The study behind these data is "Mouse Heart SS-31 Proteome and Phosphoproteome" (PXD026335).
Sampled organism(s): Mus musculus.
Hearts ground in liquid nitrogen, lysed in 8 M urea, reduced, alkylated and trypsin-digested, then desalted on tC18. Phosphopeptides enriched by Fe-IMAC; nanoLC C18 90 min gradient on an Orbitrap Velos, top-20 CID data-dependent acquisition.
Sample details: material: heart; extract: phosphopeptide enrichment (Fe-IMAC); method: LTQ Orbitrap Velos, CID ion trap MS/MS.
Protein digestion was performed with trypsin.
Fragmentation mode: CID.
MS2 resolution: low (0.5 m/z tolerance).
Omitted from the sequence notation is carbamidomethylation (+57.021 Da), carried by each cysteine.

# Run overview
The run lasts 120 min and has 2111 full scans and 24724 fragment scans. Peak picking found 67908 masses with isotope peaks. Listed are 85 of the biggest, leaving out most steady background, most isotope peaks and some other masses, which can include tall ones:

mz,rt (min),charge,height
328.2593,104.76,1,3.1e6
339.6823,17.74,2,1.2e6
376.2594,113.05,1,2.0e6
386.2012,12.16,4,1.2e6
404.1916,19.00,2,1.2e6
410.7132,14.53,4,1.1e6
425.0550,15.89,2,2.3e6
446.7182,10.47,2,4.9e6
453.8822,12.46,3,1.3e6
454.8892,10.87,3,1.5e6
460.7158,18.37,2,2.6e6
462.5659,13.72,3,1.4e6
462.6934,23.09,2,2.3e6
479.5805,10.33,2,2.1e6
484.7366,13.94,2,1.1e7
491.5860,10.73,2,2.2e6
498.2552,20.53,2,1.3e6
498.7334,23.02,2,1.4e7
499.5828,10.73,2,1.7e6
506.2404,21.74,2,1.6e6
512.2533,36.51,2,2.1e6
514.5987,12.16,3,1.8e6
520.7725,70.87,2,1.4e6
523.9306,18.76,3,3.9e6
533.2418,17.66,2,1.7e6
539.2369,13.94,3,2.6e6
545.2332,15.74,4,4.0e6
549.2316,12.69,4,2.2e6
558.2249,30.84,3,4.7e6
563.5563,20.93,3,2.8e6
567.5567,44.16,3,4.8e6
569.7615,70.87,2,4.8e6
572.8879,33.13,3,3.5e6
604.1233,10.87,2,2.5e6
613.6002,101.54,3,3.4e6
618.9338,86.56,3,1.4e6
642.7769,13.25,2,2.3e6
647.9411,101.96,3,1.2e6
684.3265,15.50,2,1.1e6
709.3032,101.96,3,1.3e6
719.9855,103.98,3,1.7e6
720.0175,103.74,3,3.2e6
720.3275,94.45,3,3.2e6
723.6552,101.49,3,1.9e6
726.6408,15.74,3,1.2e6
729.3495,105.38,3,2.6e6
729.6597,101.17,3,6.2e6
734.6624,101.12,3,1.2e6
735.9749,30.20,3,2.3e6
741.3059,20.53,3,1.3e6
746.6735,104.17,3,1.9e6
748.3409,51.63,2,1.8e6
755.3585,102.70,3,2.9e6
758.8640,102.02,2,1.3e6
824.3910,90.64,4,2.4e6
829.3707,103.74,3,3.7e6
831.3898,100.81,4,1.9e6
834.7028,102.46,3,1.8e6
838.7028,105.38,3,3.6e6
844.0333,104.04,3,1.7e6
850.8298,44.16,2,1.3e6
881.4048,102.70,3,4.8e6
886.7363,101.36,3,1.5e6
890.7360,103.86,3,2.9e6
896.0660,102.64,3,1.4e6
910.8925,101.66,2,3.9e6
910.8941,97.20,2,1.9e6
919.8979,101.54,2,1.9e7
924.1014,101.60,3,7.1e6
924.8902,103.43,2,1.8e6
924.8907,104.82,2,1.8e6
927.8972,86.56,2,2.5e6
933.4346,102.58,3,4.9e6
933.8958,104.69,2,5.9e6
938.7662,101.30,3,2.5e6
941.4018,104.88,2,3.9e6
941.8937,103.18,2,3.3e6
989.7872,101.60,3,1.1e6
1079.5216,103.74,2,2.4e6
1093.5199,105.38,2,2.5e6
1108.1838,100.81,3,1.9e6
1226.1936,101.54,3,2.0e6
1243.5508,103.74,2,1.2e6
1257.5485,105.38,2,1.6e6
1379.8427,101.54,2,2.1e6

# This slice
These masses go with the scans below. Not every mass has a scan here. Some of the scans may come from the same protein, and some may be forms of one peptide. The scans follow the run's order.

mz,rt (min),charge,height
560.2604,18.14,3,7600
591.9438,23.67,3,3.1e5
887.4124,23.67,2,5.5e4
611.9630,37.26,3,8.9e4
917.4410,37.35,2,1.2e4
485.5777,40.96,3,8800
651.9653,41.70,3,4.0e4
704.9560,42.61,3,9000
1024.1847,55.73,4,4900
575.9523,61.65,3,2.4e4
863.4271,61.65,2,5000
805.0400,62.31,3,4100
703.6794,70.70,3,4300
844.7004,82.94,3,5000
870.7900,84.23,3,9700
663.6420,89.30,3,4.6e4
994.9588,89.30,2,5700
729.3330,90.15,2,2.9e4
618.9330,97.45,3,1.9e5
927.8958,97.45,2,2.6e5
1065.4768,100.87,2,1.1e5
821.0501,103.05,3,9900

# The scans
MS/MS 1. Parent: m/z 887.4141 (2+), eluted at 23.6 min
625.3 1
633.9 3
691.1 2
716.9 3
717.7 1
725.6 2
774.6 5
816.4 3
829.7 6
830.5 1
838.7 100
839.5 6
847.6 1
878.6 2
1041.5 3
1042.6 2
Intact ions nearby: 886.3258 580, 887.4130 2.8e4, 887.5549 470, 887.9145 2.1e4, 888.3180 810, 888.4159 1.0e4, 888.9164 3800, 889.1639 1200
Peaks accounted for:
m/z 633.9: y11^2
m/z 774.6: y13^2
m/z 816.4: y7
m/z 838.7: precursor-98^2
m/z 878.6: precursor-18^2
m/z 1041.5: y9
m/z 1042.6: y9+i
Matches:
#1 [Gln->pyro-Glu]-QDS[Phospho]NPKPKPSNEITR	high, 85%
#2 something else	very low, 15%
Source protein: Cordon-bleu protein-like 1 (Cobll1, Q3UMF0)

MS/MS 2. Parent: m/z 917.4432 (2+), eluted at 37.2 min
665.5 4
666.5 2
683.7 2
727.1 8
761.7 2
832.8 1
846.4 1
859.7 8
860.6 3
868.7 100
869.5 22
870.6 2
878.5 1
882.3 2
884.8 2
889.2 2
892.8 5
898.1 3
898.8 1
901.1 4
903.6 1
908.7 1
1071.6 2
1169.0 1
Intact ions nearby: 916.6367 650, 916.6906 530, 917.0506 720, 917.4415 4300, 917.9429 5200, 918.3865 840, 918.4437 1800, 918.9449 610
Peaks accounted for:
m/z 665.5: y6
m/z 666.5: y6+i
m/z 868.7: precursor-98^2
m/z 1071.6: b11-98
Matches:
#1 TLS[Phospho]SPTGTETNPPKAPR	low, 40%
#2 TLSS[Phospho]PTGTETNPPKAPR	very low, 30%
#3 T[Phospho]LSSPTGTETNPPKAPR	very low, 15%
#4 something else	very low, 15%
Source protein: Cordon-bleu protein-like 1 (Cobll1, Q3UMF0), if the peptide is right

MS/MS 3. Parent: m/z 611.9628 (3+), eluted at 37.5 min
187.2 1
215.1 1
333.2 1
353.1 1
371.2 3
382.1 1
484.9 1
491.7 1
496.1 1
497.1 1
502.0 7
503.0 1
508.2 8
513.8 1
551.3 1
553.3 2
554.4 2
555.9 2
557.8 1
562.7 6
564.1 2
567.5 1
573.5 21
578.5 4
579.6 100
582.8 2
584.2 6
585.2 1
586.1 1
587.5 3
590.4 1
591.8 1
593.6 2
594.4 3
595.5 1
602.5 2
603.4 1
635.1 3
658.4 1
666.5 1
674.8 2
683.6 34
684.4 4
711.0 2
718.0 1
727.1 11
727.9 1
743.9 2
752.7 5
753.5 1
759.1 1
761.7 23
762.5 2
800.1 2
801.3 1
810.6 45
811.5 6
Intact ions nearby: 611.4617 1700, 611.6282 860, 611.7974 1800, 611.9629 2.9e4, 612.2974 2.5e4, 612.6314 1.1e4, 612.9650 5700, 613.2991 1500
Peaks accounted for:
m/z 371.2: b4-98
m/z 508.2: y15-98^3
m/z 555.9: y10^2
m/z 578.5: y16^3
m/z 579.6: precursor-98^3
m/z 584.2: y11^2
m/z 635.1: y12^2
m/z 683.6: y13^2
m/z 761.7: y15-98^2
m/z 810.6: y15^2
Matches:
#1 TLSS[Phospho]PTGTETNPPKAPR	low, 55%
#2 TLS[Phospho]SPTGTETNPPKAPR	low, 40%
Source protein: Cordon-bleu protein-like 1 (Cobll1, Q3UMF0)

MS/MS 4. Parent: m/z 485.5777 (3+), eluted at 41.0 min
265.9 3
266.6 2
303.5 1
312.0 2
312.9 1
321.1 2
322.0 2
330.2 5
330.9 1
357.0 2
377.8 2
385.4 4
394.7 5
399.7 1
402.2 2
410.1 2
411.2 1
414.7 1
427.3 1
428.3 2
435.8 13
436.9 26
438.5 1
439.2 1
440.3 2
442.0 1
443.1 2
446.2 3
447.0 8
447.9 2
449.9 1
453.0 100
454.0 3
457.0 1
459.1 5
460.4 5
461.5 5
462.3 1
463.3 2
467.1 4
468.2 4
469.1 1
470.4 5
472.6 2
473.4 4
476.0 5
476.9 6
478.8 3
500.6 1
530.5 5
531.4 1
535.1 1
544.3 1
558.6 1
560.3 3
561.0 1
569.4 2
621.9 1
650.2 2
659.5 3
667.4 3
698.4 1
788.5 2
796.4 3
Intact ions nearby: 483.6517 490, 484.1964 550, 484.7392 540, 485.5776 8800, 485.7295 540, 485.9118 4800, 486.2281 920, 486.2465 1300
Peaks accounted for:
m/z 330.2: y6^2
m/z 394.7: y7^2
m/z 443.1: b8-98^2
m/z 453.0: precursor-98^3
m/z 470.4: b4-98
m/z 473.4: y4
m/z 530.5: y5
m/z 531.4: y5+i
m/z 659.5: y6
m/z 667.4: b5
m/z 796.4: b6
Matches:
#1 RMS[Phospho]LVEEGAVKR	very high, 99%
Source protein: Glycogen phosphorylase, muscle form (Pygm, Q9WUB3)

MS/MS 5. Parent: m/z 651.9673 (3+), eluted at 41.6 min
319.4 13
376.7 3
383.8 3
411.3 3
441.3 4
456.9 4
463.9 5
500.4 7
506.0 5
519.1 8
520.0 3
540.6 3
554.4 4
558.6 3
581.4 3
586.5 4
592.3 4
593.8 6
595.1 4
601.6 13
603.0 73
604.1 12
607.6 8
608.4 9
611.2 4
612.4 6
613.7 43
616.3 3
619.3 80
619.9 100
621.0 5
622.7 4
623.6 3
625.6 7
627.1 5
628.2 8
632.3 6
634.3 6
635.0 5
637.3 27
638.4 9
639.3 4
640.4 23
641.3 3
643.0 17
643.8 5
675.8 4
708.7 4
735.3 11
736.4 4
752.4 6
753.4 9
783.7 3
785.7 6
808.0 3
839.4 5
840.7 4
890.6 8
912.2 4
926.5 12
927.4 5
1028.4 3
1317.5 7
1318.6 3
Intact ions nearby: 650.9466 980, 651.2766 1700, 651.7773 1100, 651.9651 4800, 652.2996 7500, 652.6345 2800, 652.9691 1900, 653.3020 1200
Peaks accounted for:
m/z 319.4: y5^2
m/z 411.3: y3
m/z 463.9: y8^2
m/z 601.6: y10^2 or b10^2
m/z 619.3: precursor-98^3
m/z 634.3: b5-18
m/z 637.3: y5
m/z 638.4: y5+i
m/z 643.0: y11-18^2
m/z 735.3: b6-18 or y6-17
m/z 752.4: y6
m/z 753.4: b6
m/z 839.4: y7
m/z 890.6: b15^2 or y15-18^2
m/z 926.5: y8
m/z 927.4: y8+i
m/z 1028.4: b8
m/z 1317.5: b11
m/z 1318.6: b11+i
Matches:
#1 RQS[Phospho]SLTFQSSDPEHVR	low, 45%
#2 RQSS[Phospho]LTFQSSDPEHVR	low, 45%
#3 RQSSLT[Phospho]FQSSDPEHVR	very low, 5%
Source protein: Cordon-bleu protein-like 1 (Cobll1, Q3UMF0)

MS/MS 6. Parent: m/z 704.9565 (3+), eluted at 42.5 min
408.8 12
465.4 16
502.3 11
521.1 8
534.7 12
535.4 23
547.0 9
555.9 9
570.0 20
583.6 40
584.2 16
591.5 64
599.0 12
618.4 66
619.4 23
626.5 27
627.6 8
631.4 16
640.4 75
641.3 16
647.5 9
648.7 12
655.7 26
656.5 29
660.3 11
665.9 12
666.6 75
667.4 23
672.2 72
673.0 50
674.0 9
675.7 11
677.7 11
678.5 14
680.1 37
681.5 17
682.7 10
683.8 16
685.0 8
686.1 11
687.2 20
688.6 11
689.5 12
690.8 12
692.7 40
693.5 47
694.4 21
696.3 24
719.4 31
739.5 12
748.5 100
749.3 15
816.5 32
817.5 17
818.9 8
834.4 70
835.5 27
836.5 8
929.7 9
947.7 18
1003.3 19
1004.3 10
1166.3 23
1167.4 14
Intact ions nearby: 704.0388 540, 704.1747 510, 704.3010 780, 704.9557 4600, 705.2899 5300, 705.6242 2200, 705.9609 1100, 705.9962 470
Peaks accounted for:
m/z 502.3: b9^2
m/z 521.1: y5
m/z 534.7: b10-98^2
m/z 555.9: y10^2
m/z 583.6: b10^2
m/z 591.5: b11-98^2
m/z 618.4: y6
m/z 619.4: y6+i
m/z 631.4: b11-18^2
m/z 640.4: b11^2
m/z 672.2: precursor-98^3
m/z 687.2: y12^2
m/z 719.4: y7
m/z 739.5: b13-18^2
m/z 748.5: b13^2
m/z 834.4: y8
m/z 835.5: y8+i
m/z 947.7: y9
m/z 1003.3: b9
m/z 1004.3: b9+i
m/z 1166.3: b10
m/z 1167.4: b10+i
Matches:
#1 RGSGS[Phospho]SEDM[Oxidation]YLDTPTSASR	very low, 35%
#2 RGS[Phospho]GSSEDM[Oxidation]YLDTPTSASR	very low, 30%
#3 RGSGSS[Phospho]EDM[Oxidation]YLDTPTSASR	very low, 30%
Source protein: Protein phosphatase 1 regulatory subunit 3A (Ppp1r3a, Q99MR9)

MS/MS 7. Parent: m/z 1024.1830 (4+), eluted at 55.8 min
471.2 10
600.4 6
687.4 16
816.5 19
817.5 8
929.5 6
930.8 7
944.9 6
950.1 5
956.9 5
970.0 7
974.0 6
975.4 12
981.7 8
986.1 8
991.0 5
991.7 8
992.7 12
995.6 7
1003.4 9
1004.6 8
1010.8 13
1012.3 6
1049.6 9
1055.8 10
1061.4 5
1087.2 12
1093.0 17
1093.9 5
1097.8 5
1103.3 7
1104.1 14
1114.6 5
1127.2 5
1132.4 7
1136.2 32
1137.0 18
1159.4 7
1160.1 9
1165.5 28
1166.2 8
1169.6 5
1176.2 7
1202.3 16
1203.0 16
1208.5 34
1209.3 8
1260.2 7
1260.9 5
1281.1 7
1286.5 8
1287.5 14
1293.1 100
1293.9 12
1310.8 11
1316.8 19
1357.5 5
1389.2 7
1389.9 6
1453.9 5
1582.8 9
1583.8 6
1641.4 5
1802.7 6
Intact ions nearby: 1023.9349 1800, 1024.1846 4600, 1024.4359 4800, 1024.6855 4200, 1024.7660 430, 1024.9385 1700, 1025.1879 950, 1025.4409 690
Peaks accounted for:
m/z 471.2: y5 or b4
m/z 687.4: y7
m/z 816.5: y8
m/z 817.5: y8+i
m/z 929.5: y9
m/z 1055.8: b26^3
m/z 1136.2: b28^3
m/z 1165.5: y30^3 or b29^3
m/z 1169.6: y11-18
m/z 1202.3: y31-18^3 or b30-18^3
m/z 1316.8: y12
m/z 1389.2: b23^2
m/z 1453.9: b24^2
m/z 1582.8: b26^2
Matches:
#1 TLQKEADEEDSDEETS[Phospho]YPERSEQEEELESEPGVAK at M+1	very low, 30%
#2 TLQKEADEEDS[Phospho]DEETSYPERSEQEEELESEPGVAK at M+1	very low, 25%
#3 TLQKEADEEDSDEETSYPERS[Phospho]EQEEELESEPGVAK at M+1	very low, 15%
#4 TLQKEADEEDSDEET[Phospho]SYPERSEQEEELESEPGVAK at M+1	very low, 10%
#5 something else	very low, 20%
Source protein: Mitochondrial transcription rescue factor 1 (Mtres1, Q9CQF4), if the peptide is right

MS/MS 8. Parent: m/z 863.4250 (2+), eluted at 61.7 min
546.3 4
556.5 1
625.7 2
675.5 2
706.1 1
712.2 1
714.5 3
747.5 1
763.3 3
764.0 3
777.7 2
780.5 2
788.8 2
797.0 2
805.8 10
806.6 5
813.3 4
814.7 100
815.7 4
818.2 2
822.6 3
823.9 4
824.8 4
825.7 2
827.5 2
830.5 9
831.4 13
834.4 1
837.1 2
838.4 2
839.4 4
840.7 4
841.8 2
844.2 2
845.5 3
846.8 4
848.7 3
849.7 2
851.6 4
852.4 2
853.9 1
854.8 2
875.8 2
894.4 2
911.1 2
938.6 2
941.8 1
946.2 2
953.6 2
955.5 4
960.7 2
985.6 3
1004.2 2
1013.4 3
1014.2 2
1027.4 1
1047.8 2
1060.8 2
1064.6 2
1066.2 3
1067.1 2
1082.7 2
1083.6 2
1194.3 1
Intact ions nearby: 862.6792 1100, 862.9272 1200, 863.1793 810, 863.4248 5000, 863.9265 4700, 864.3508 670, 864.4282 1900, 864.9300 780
Peaks accounted for:
m/z 546.3: y5
m/z 714.5: y13-98^2
m/z 814.7: precursor-98^2
m/z 955.5: y8
m/z 985.6: y9-98
m/z 1083.6: y9
Matches:
#1 TVTNNLKS[Phospho]LEAQAEK	high, 90%
#2 TVT[Phospho]NNLKSLEAQAEK	very low, 10%
Source protein: Tropomyosin alpha-1 chain (Tpm1, P58771)

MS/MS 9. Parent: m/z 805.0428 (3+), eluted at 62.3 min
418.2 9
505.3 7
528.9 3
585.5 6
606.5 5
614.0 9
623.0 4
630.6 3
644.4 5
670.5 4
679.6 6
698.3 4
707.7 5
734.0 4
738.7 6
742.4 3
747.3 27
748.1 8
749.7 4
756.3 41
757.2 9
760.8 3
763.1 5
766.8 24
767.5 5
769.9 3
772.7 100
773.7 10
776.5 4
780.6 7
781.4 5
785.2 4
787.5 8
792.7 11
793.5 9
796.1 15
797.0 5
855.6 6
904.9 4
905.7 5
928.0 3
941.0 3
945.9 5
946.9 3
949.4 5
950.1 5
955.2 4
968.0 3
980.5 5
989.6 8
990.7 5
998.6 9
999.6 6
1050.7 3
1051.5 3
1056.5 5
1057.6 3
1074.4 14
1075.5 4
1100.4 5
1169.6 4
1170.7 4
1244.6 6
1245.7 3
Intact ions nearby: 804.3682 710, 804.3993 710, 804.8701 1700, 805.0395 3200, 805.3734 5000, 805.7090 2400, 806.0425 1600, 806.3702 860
Peaks accounted for:
m/z 418.2: y4
m/z 505.3: y5
m/z 606.5: y6
m/z 614.0: b12^2 or y12-18^2
m/z 623.0: y12^2
m/z 766.8: y16-98^2
m/z 772.7: precursor-98^3
m/z 792.7: y8
m/z 955.2: b18^2
m/z 998.6: b19^2
m/z 1050.7: y20^2
m/z 1074.4: y10
m/z 1075.5: y10+i
m/z 1244.6: y12
m/z 1245.7: y12+i
Matches:
#1 ITVEKDPDSALGIS[Phospho]DGETSPSSK	high, 85%
#2 something else	very low, 15%
Source protein: Cordon-bleu protein-like 1 (Cobll1, Q3UMF0)

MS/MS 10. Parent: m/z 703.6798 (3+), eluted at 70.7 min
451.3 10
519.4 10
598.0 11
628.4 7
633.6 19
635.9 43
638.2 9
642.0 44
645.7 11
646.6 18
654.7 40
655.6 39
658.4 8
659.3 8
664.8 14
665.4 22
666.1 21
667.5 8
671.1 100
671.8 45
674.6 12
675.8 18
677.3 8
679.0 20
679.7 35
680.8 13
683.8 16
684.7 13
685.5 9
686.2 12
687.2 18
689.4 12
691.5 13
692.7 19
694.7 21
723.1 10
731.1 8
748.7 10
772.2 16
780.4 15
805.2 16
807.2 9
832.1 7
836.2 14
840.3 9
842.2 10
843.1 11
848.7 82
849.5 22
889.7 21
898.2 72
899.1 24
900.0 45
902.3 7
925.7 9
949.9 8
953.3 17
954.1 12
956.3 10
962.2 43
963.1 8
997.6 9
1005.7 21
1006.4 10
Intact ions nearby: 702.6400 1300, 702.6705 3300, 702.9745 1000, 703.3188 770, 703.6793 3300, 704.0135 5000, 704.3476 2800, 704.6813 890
Peaks accounted for:
m/z 642.0: y16^3
m/z 665.4: b12^2
m/z 671.1: precursor-98^3
m/z 683.8: y11^2
m/z 748.7: y12^2
m/z 772.2: b14^2
m/z 780.4: y6
m/z 805.2: y13^2
m/z 836.2: b15^2
m/z 848.7: y14^2
m/z 898.2: y15^2
m/z 962.2: y16^2
m/z 1005.7: y17^2
Matches:
#1 VSQVSLESLEKENVQS[Phospho]PR	very high, 99%
Source protein: Nestin (Nes, Q6P5H2)

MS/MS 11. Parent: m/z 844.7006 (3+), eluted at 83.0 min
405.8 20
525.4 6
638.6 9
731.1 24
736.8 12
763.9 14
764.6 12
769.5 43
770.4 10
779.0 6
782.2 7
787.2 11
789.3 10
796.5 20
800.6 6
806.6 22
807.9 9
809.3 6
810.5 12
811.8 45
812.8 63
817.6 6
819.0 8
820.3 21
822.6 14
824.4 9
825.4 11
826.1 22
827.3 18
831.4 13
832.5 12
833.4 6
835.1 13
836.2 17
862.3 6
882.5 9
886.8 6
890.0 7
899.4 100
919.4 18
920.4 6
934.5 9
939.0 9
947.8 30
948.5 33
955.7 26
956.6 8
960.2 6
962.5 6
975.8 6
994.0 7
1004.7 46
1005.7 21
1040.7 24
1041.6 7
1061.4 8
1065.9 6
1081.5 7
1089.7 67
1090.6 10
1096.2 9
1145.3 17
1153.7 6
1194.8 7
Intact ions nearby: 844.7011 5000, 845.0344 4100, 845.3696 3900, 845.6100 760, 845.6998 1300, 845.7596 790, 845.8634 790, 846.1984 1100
Peaks accounted for:
m/z 405.8: y6^2
m/z 525.4: b5
m/z 638.6: b6
m/z 769.5: y19^3 or y12-18^2
m/z 810.5: y6
m/z 811.8: precursor-98^3
m/z 836.2: y13^2
m/z 919.4: y14^2
m/z 939.0: y15-18^2
m/z 947.8: y15^2
m/z 1004.7: y16^2
m/z 1040.7: y18-98^2
m/z 1061.4: y17^2
m/z 1089.7: y18^2
m/z 1153.7: y19^2
Matches:
#1 LLQGLLGS[Phospho]DDEEQEDPKDYCK	high, 85%
#2 LLQGLLGSDDEEQEDPKDY[Phospho]CK	very low, 5%
Source protein: SRSF protein kinase 3 (Srpk3, Q9Z0G2)

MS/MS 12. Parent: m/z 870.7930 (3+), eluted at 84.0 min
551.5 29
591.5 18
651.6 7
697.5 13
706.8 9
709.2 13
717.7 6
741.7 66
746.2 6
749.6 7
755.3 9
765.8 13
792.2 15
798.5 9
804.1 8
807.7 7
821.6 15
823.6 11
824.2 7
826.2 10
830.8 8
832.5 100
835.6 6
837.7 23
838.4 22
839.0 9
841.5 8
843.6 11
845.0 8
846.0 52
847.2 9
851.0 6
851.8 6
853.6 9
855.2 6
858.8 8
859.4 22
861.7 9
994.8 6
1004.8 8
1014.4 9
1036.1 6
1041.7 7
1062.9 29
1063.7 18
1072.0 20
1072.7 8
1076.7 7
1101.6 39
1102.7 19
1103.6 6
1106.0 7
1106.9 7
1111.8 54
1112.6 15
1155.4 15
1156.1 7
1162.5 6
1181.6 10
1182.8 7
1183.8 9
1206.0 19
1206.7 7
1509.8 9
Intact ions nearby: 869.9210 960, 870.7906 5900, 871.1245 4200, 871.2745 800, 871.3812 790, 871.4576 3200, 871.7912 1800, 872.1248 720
Peaks accounted for:
m/z 551.5: y11^2
m/z 706.8: b15-98^2
m/z 741.7: y15^2
m/z 755.3: b16-98^2 or b15^2
m/z 804.1: b16^2
m/z 823.6: b17-18^2
m/z 832.5: b17^2 or b9-98
m/z 838.4: precursor-98^3
m/z 859.4: b8
m/z 1062.9: b22^2 or y22-18^2
m/z 1072.0: y22^2
m/z 1101.6: y11
m/z 1102.7: y11+i
m/z 1155.4: y23^2
m/z 1183.8: b25-98^2
m/z 1206.0: y24^2
m/z 1509.8: b15
Matches:
#1 AETS[Phospho]PPPVAAKPVALPGSQGTSLNLK	high, 85%
#2 something else	very low, 15%
Source protein: Cordon-bleu protein-like 1 (Cobll1, Q3UMF0)

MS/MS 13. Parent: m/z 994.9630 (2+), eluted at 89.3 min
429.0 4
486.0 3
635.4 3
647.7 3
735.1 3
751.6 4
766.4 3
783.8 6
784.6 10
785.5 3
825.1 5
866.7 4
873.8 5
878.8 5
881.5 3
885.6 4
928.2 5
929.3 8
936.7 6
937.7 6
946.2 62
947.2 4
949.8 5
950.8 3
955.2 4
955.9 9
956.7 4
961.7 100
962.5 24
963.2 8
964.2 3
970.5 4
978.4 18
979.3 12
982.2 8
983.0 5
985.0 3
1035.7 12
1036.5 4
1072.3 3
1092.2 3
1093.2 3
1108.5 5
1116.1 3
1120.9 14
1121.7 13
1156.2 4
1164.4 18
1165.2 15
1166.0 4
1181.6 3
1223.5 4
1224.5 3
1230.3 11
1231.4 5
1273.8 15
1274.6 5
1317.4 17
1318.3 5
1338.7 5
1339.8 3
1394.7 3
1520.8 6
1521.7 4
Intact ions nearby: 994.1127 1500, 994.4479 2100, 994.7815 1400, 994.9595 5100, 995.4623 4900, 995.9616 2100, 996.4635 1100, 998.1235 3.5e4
Peaks accounted for:
m/z 635.4: b11-98^2
m/z 751.6: y6
m/z 766.4: b6
m/z 881.5: b7
m/z 946.2: precursor-98^2
m/z 978.4: y8-17
m/z 979.3: y8-17+i
m/z 1108.5: y9
m/z 1223.5: y10
m/z 1224.5: y10+i
m/z 1338.7: y11
m/z 1339.8: y11+i
m/z 1520.8: y13-98
m/z 1521.7: y13-98+i
Matches:
#1 LEKS[Phospho]IDDLEDELYAQK	very high, 99%
Source protein: Tropomyosin alpha-1 chain (Tpm1, P58771)

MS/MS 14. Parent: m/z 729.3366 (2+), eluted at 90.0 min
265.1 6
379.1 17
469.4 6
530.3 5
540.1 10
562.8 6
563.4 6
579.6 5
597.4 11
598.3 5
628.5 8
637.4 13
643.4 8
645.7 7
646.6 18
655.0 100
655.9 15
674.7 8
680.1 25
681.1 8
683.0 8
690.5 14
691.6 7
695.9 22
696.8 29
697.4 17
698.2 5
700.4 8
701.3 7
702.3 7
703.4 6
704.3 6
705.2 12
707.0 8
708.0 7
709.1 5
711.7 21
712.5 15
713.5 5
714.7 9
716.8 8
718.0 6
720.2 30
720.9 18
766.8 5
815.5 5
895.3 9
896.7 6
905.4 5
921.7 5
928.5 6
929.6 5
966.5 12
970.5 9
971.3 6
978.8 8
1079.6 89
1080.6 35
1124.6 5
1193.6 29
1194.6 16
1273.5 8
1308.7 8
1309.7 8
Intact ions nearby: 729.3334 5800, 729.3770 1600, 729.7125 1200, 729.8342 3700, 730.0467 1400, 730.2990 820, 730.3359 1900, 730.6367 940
Peaks accounted for:
m/z 265.1: y2
m/z 379.1: y3
m/z 530.3: b5
m/z 563.4: y5
m/z 597.4: b11^2
m/z 628.5: y11-18^2
m/z 637.4: y11^2
m/z 643.4: b6
m/z 655.0: b12^2
m/z 700.4: y6
m/z 720.2: precursor-18^2
m/z 815.5: y7
m/z 895.3: b8
m/z 928.5: y8
m/z 966.5: b9
m/z 1079.6: b10
m/z 1080.6: b10+i
m/z 1193.6: b11
m/z 1194.6: b11+i
m/z 1273.5: y11
m/z 1308.7: b12
m/z 1309.7: b12+i
Matches:
#1 AISEELDHALNDM	very high, 99%
Source protein: Tropomyosin alpha-1 chain (Tpm1, P58771)

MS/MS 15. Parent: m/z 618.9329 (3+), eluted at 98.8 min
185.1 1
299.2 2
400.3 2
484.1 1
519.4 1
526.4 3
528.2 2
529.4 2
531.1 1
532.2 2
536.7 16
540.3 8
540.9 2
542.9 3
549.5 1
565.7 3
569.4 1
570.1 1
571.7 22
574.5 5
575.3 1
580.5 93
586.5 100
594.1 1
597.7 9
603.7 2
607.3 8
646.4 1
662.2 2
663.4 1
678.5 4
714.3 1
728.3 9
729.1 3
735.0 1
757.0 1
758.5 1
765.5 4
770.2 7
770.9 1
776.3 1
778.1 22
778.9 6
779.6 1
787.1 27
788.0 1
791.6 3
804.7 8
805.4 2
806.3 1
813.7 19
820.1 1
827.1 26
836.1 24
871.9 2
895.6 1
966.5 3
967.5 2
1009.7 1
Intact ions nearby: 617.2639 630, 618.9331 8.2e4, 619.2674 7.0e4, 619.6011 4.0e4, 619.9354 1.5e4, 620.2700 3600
Peaks accounted for:
m/z 540.3: b10^2 or y9-18^2
m/z 586.5: precursor-98^3
m/z 597.7: b11^2 or y10-18^2
m/z 678.5: y6-98
m/z 787.1: y14-98^2
m/z 813.7: b15-98^2
m/z 827.1: y14-18^2
m/z 836.1: y14^2
m/z 966.5: b9
m/z 967.5: b9+i
Matches:
#1 AISEELDHALNDM[Oxidation]TS[Phospho]I	high, 90%
#2 AISEELDHALNDM[Oxidation]T[Phospho]SI	very low, 5%
Source protein: Tropomyosin alpha-1 chain (Tpm1, P58771)

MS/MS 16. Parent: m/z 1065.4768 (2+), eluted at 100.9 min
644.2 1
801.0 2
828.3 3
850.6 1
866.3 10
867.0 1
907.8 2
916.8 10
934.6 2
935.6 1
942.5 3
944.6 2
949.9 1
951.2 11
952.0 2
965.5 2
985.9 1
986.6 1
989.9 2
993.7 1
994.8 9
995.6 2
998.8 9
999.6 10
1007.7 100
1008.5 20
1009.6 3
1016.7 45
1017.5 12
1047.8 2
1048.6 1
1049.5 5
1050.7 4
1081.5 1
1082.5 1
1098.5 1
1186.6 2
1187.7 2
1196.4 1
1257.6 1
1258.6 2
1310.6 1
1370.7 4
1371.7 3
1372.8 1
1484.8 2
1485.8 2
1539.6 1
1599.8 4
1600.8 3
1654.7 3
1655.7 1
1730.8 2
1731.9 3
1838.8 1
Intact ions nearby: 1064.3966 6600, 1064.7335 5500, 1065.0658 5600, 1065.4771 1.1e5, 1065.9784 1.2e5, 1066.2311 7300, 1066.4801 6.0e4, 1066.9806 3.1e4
Peaks accounted for:
m/z 866.3: b15^2
m/z 916.8: b16^2
m/z 951.2: b17-98^2
m/z 1016.7: precursor-98^2
m/z 1049.5: b9
m/z 1050.7: b9+i
m/z 1098.5: y10-98
m/z 1186.6: b10
m/z 1257.6: b11
m/z 1370.7: b12
m/z 1371.7: b12+i
m/z 1484.8: b13
m/z 1485.8: b13+i
m/z 1599.8: b14
m/z 1600.8: b14+i
m/z 1654.7: y14
m/z 1655.7: y14+i
m/z 1730.8: b15
Matches:
#1 YKAISEELDHALNDMTS[Phospho]I	moderate, 70%
#2 YKAISEELDHALNDMT[Phospho]SI	very low, 25%
Source protein: Tropomyosin alpha-1 chain (Tpm1, P58771)

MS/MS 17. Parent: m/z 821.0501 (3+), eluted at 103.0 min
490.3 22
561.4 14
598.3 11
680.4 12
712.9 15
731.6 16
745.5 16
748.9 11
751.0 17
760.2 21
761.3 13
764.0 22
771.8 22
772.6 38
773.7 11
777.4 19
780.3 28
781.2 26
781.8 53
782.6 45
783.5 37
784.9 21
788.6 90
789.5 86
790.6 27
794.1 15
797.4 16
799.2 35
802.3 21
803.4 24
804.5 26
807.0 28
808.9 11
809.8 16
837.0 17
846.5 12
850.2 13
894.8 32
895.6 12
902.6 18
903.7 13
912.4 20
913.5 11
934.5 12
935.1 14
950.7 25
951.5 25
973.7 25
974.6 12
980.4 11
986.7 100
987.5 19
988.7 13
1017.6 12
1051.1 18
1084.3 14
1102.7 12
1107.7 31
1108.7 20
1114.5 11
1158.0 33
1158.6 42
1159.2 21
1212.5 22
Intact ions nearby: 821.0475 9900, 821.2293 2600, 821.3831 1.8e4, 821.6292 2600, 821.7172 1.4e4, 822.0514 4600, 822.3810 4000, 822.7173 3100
Peaks accounted for:
m/z 490.3: y4
m/z 561.4: y5
m/z 680.4: b12^2 or y12-18^2
m/z 731.6: b14-98^2
m/z 780.3: b14^2
m/z 788.6: precursor-98^3
m/z 837.0: b15^2
m/z 894.8: b16^2
m/z 902.6: y8
m/z 903.7: y8+i
m/z 912.4: b8
m/z 913.5: b8+i
m/z 934.5: y17^2
m/z 973.7: y9
m/z 974.6: y9+i
m/z 986.7: b18^2
m/z 1051.1: b19^2
m/z 1084.3: b10
m/z 1102.7: y10
m/z 1107.7: b20^2
m/z 1158.0: b21^2
m/z 1212.5: b11
Matches:
#1 [Acetyl]-AANS[Phospho]QGNFDGKFEALDLAELTK	very high, 98%
Source protein: FUN14 domain-containing protein 2 (Fundc2, Q9D6K8)

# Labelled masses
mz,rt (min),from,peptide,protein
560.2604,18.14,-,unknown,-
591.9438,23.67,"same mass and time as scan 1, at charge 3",[Gln->pyro-Glu]-QDS[Phospho]NPKPKPSNEITR,Cobll1
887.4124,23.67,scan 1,[Gln->pyro-Glu]-QDS[Phospho]NPKPKPSNEITR,Cobll1
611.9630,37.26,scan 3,TLSS[Phospho]PTGTETNPPKAPR (site uncertain),Cobll1
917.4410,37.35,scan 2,TLS[Phospho]SPTGTETNPPKAPR (only a guess),"Cobll1, if the peptide is right"
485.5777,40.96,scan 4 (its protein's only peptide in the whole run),RMS[Phospho]LVEEGAVKR,Pygm (rests on one peptide)
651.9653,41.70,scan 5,RQS[Phospho]SLTFQSSDPEHVR (site uncertain),Cobll1
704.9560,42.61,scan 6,RGSGS[Phospho]SEDM[Oxidation]YLDTPTSASR (site uncertain),Ppp1r3a
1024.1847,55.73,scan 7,TLQKEADEEDSDEETS[Phospho]YPERSEQEEELESEPGVAK at M+1 (only a guess),"Mtres1, if the peptide is right"
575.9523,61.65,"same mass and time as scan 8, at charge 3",TVTNNLKS[Phospho]LEAQAEK (site uncertain),Tpm1
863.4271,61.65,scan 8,TVTNNLKS[Phospho]LEAQAEK (site uncertain),Tpm1
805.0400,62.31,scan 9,ITVEKDPDSALGIS[Phospho]DGETSPSSK,Cobll1
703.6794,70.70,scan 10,VSQVSLESLEKENVQS[Phospho]PR,Nes
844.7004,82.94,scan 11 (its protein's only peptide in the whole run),LLQGLLGS[Phospho]DDEEQEDPKDYCK (site uncertain),Srpk3 (rests on one peptide)
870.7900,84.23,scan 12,AETS[Phospho]PPPVAAKPVALPGSQGTSLNLK,Cobll1
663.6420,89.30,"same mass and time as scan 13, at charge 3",LEKS[Phospho]IDDLEDELYAQK,Tpm1
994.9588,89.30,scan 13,LEKS[Phospho]IDDLEDELYAQK,Tpm1
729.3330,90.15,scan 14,AISEELDHALNDM,Tpm1
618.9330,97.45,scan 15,AISEELDHALNDM[Oxidation]TS[Phospho]I (site uncertain),Tpm1
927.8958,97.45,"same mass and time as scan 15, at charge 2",AISEELDHALNDM[Oxidation]TS[Phospho]I (site uncertain),Tpm1
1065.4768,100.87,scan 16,YKAISEELDHALNDMTS[Phospho]I (site uncertain),Tpm1
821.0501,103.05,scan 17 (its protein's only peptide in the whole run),[Acetyl]-AANS[Phospho]QGNFDGKFEALDLAELTK,Fundc2 (rests on one peptide)

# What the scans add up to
- Scans 1, 3, 5, 9 and 12: 5 peptides of Cordon-bleu protein-like 1 (Cobll1, Q3UMF0). These scans cover residues 533-555, 792-806, 894-910, 1089-1114 and 1212-1227 of its 1273 residues. Scan 2 may belong here too.
- Scans 8, 13, 14, 15 and 16: 5 peptides of Tropomyosin alpha-1 chain (Tpm1, P58771). These scans cover residues 199-213, 249-264 and 267-284 of its 284 residues.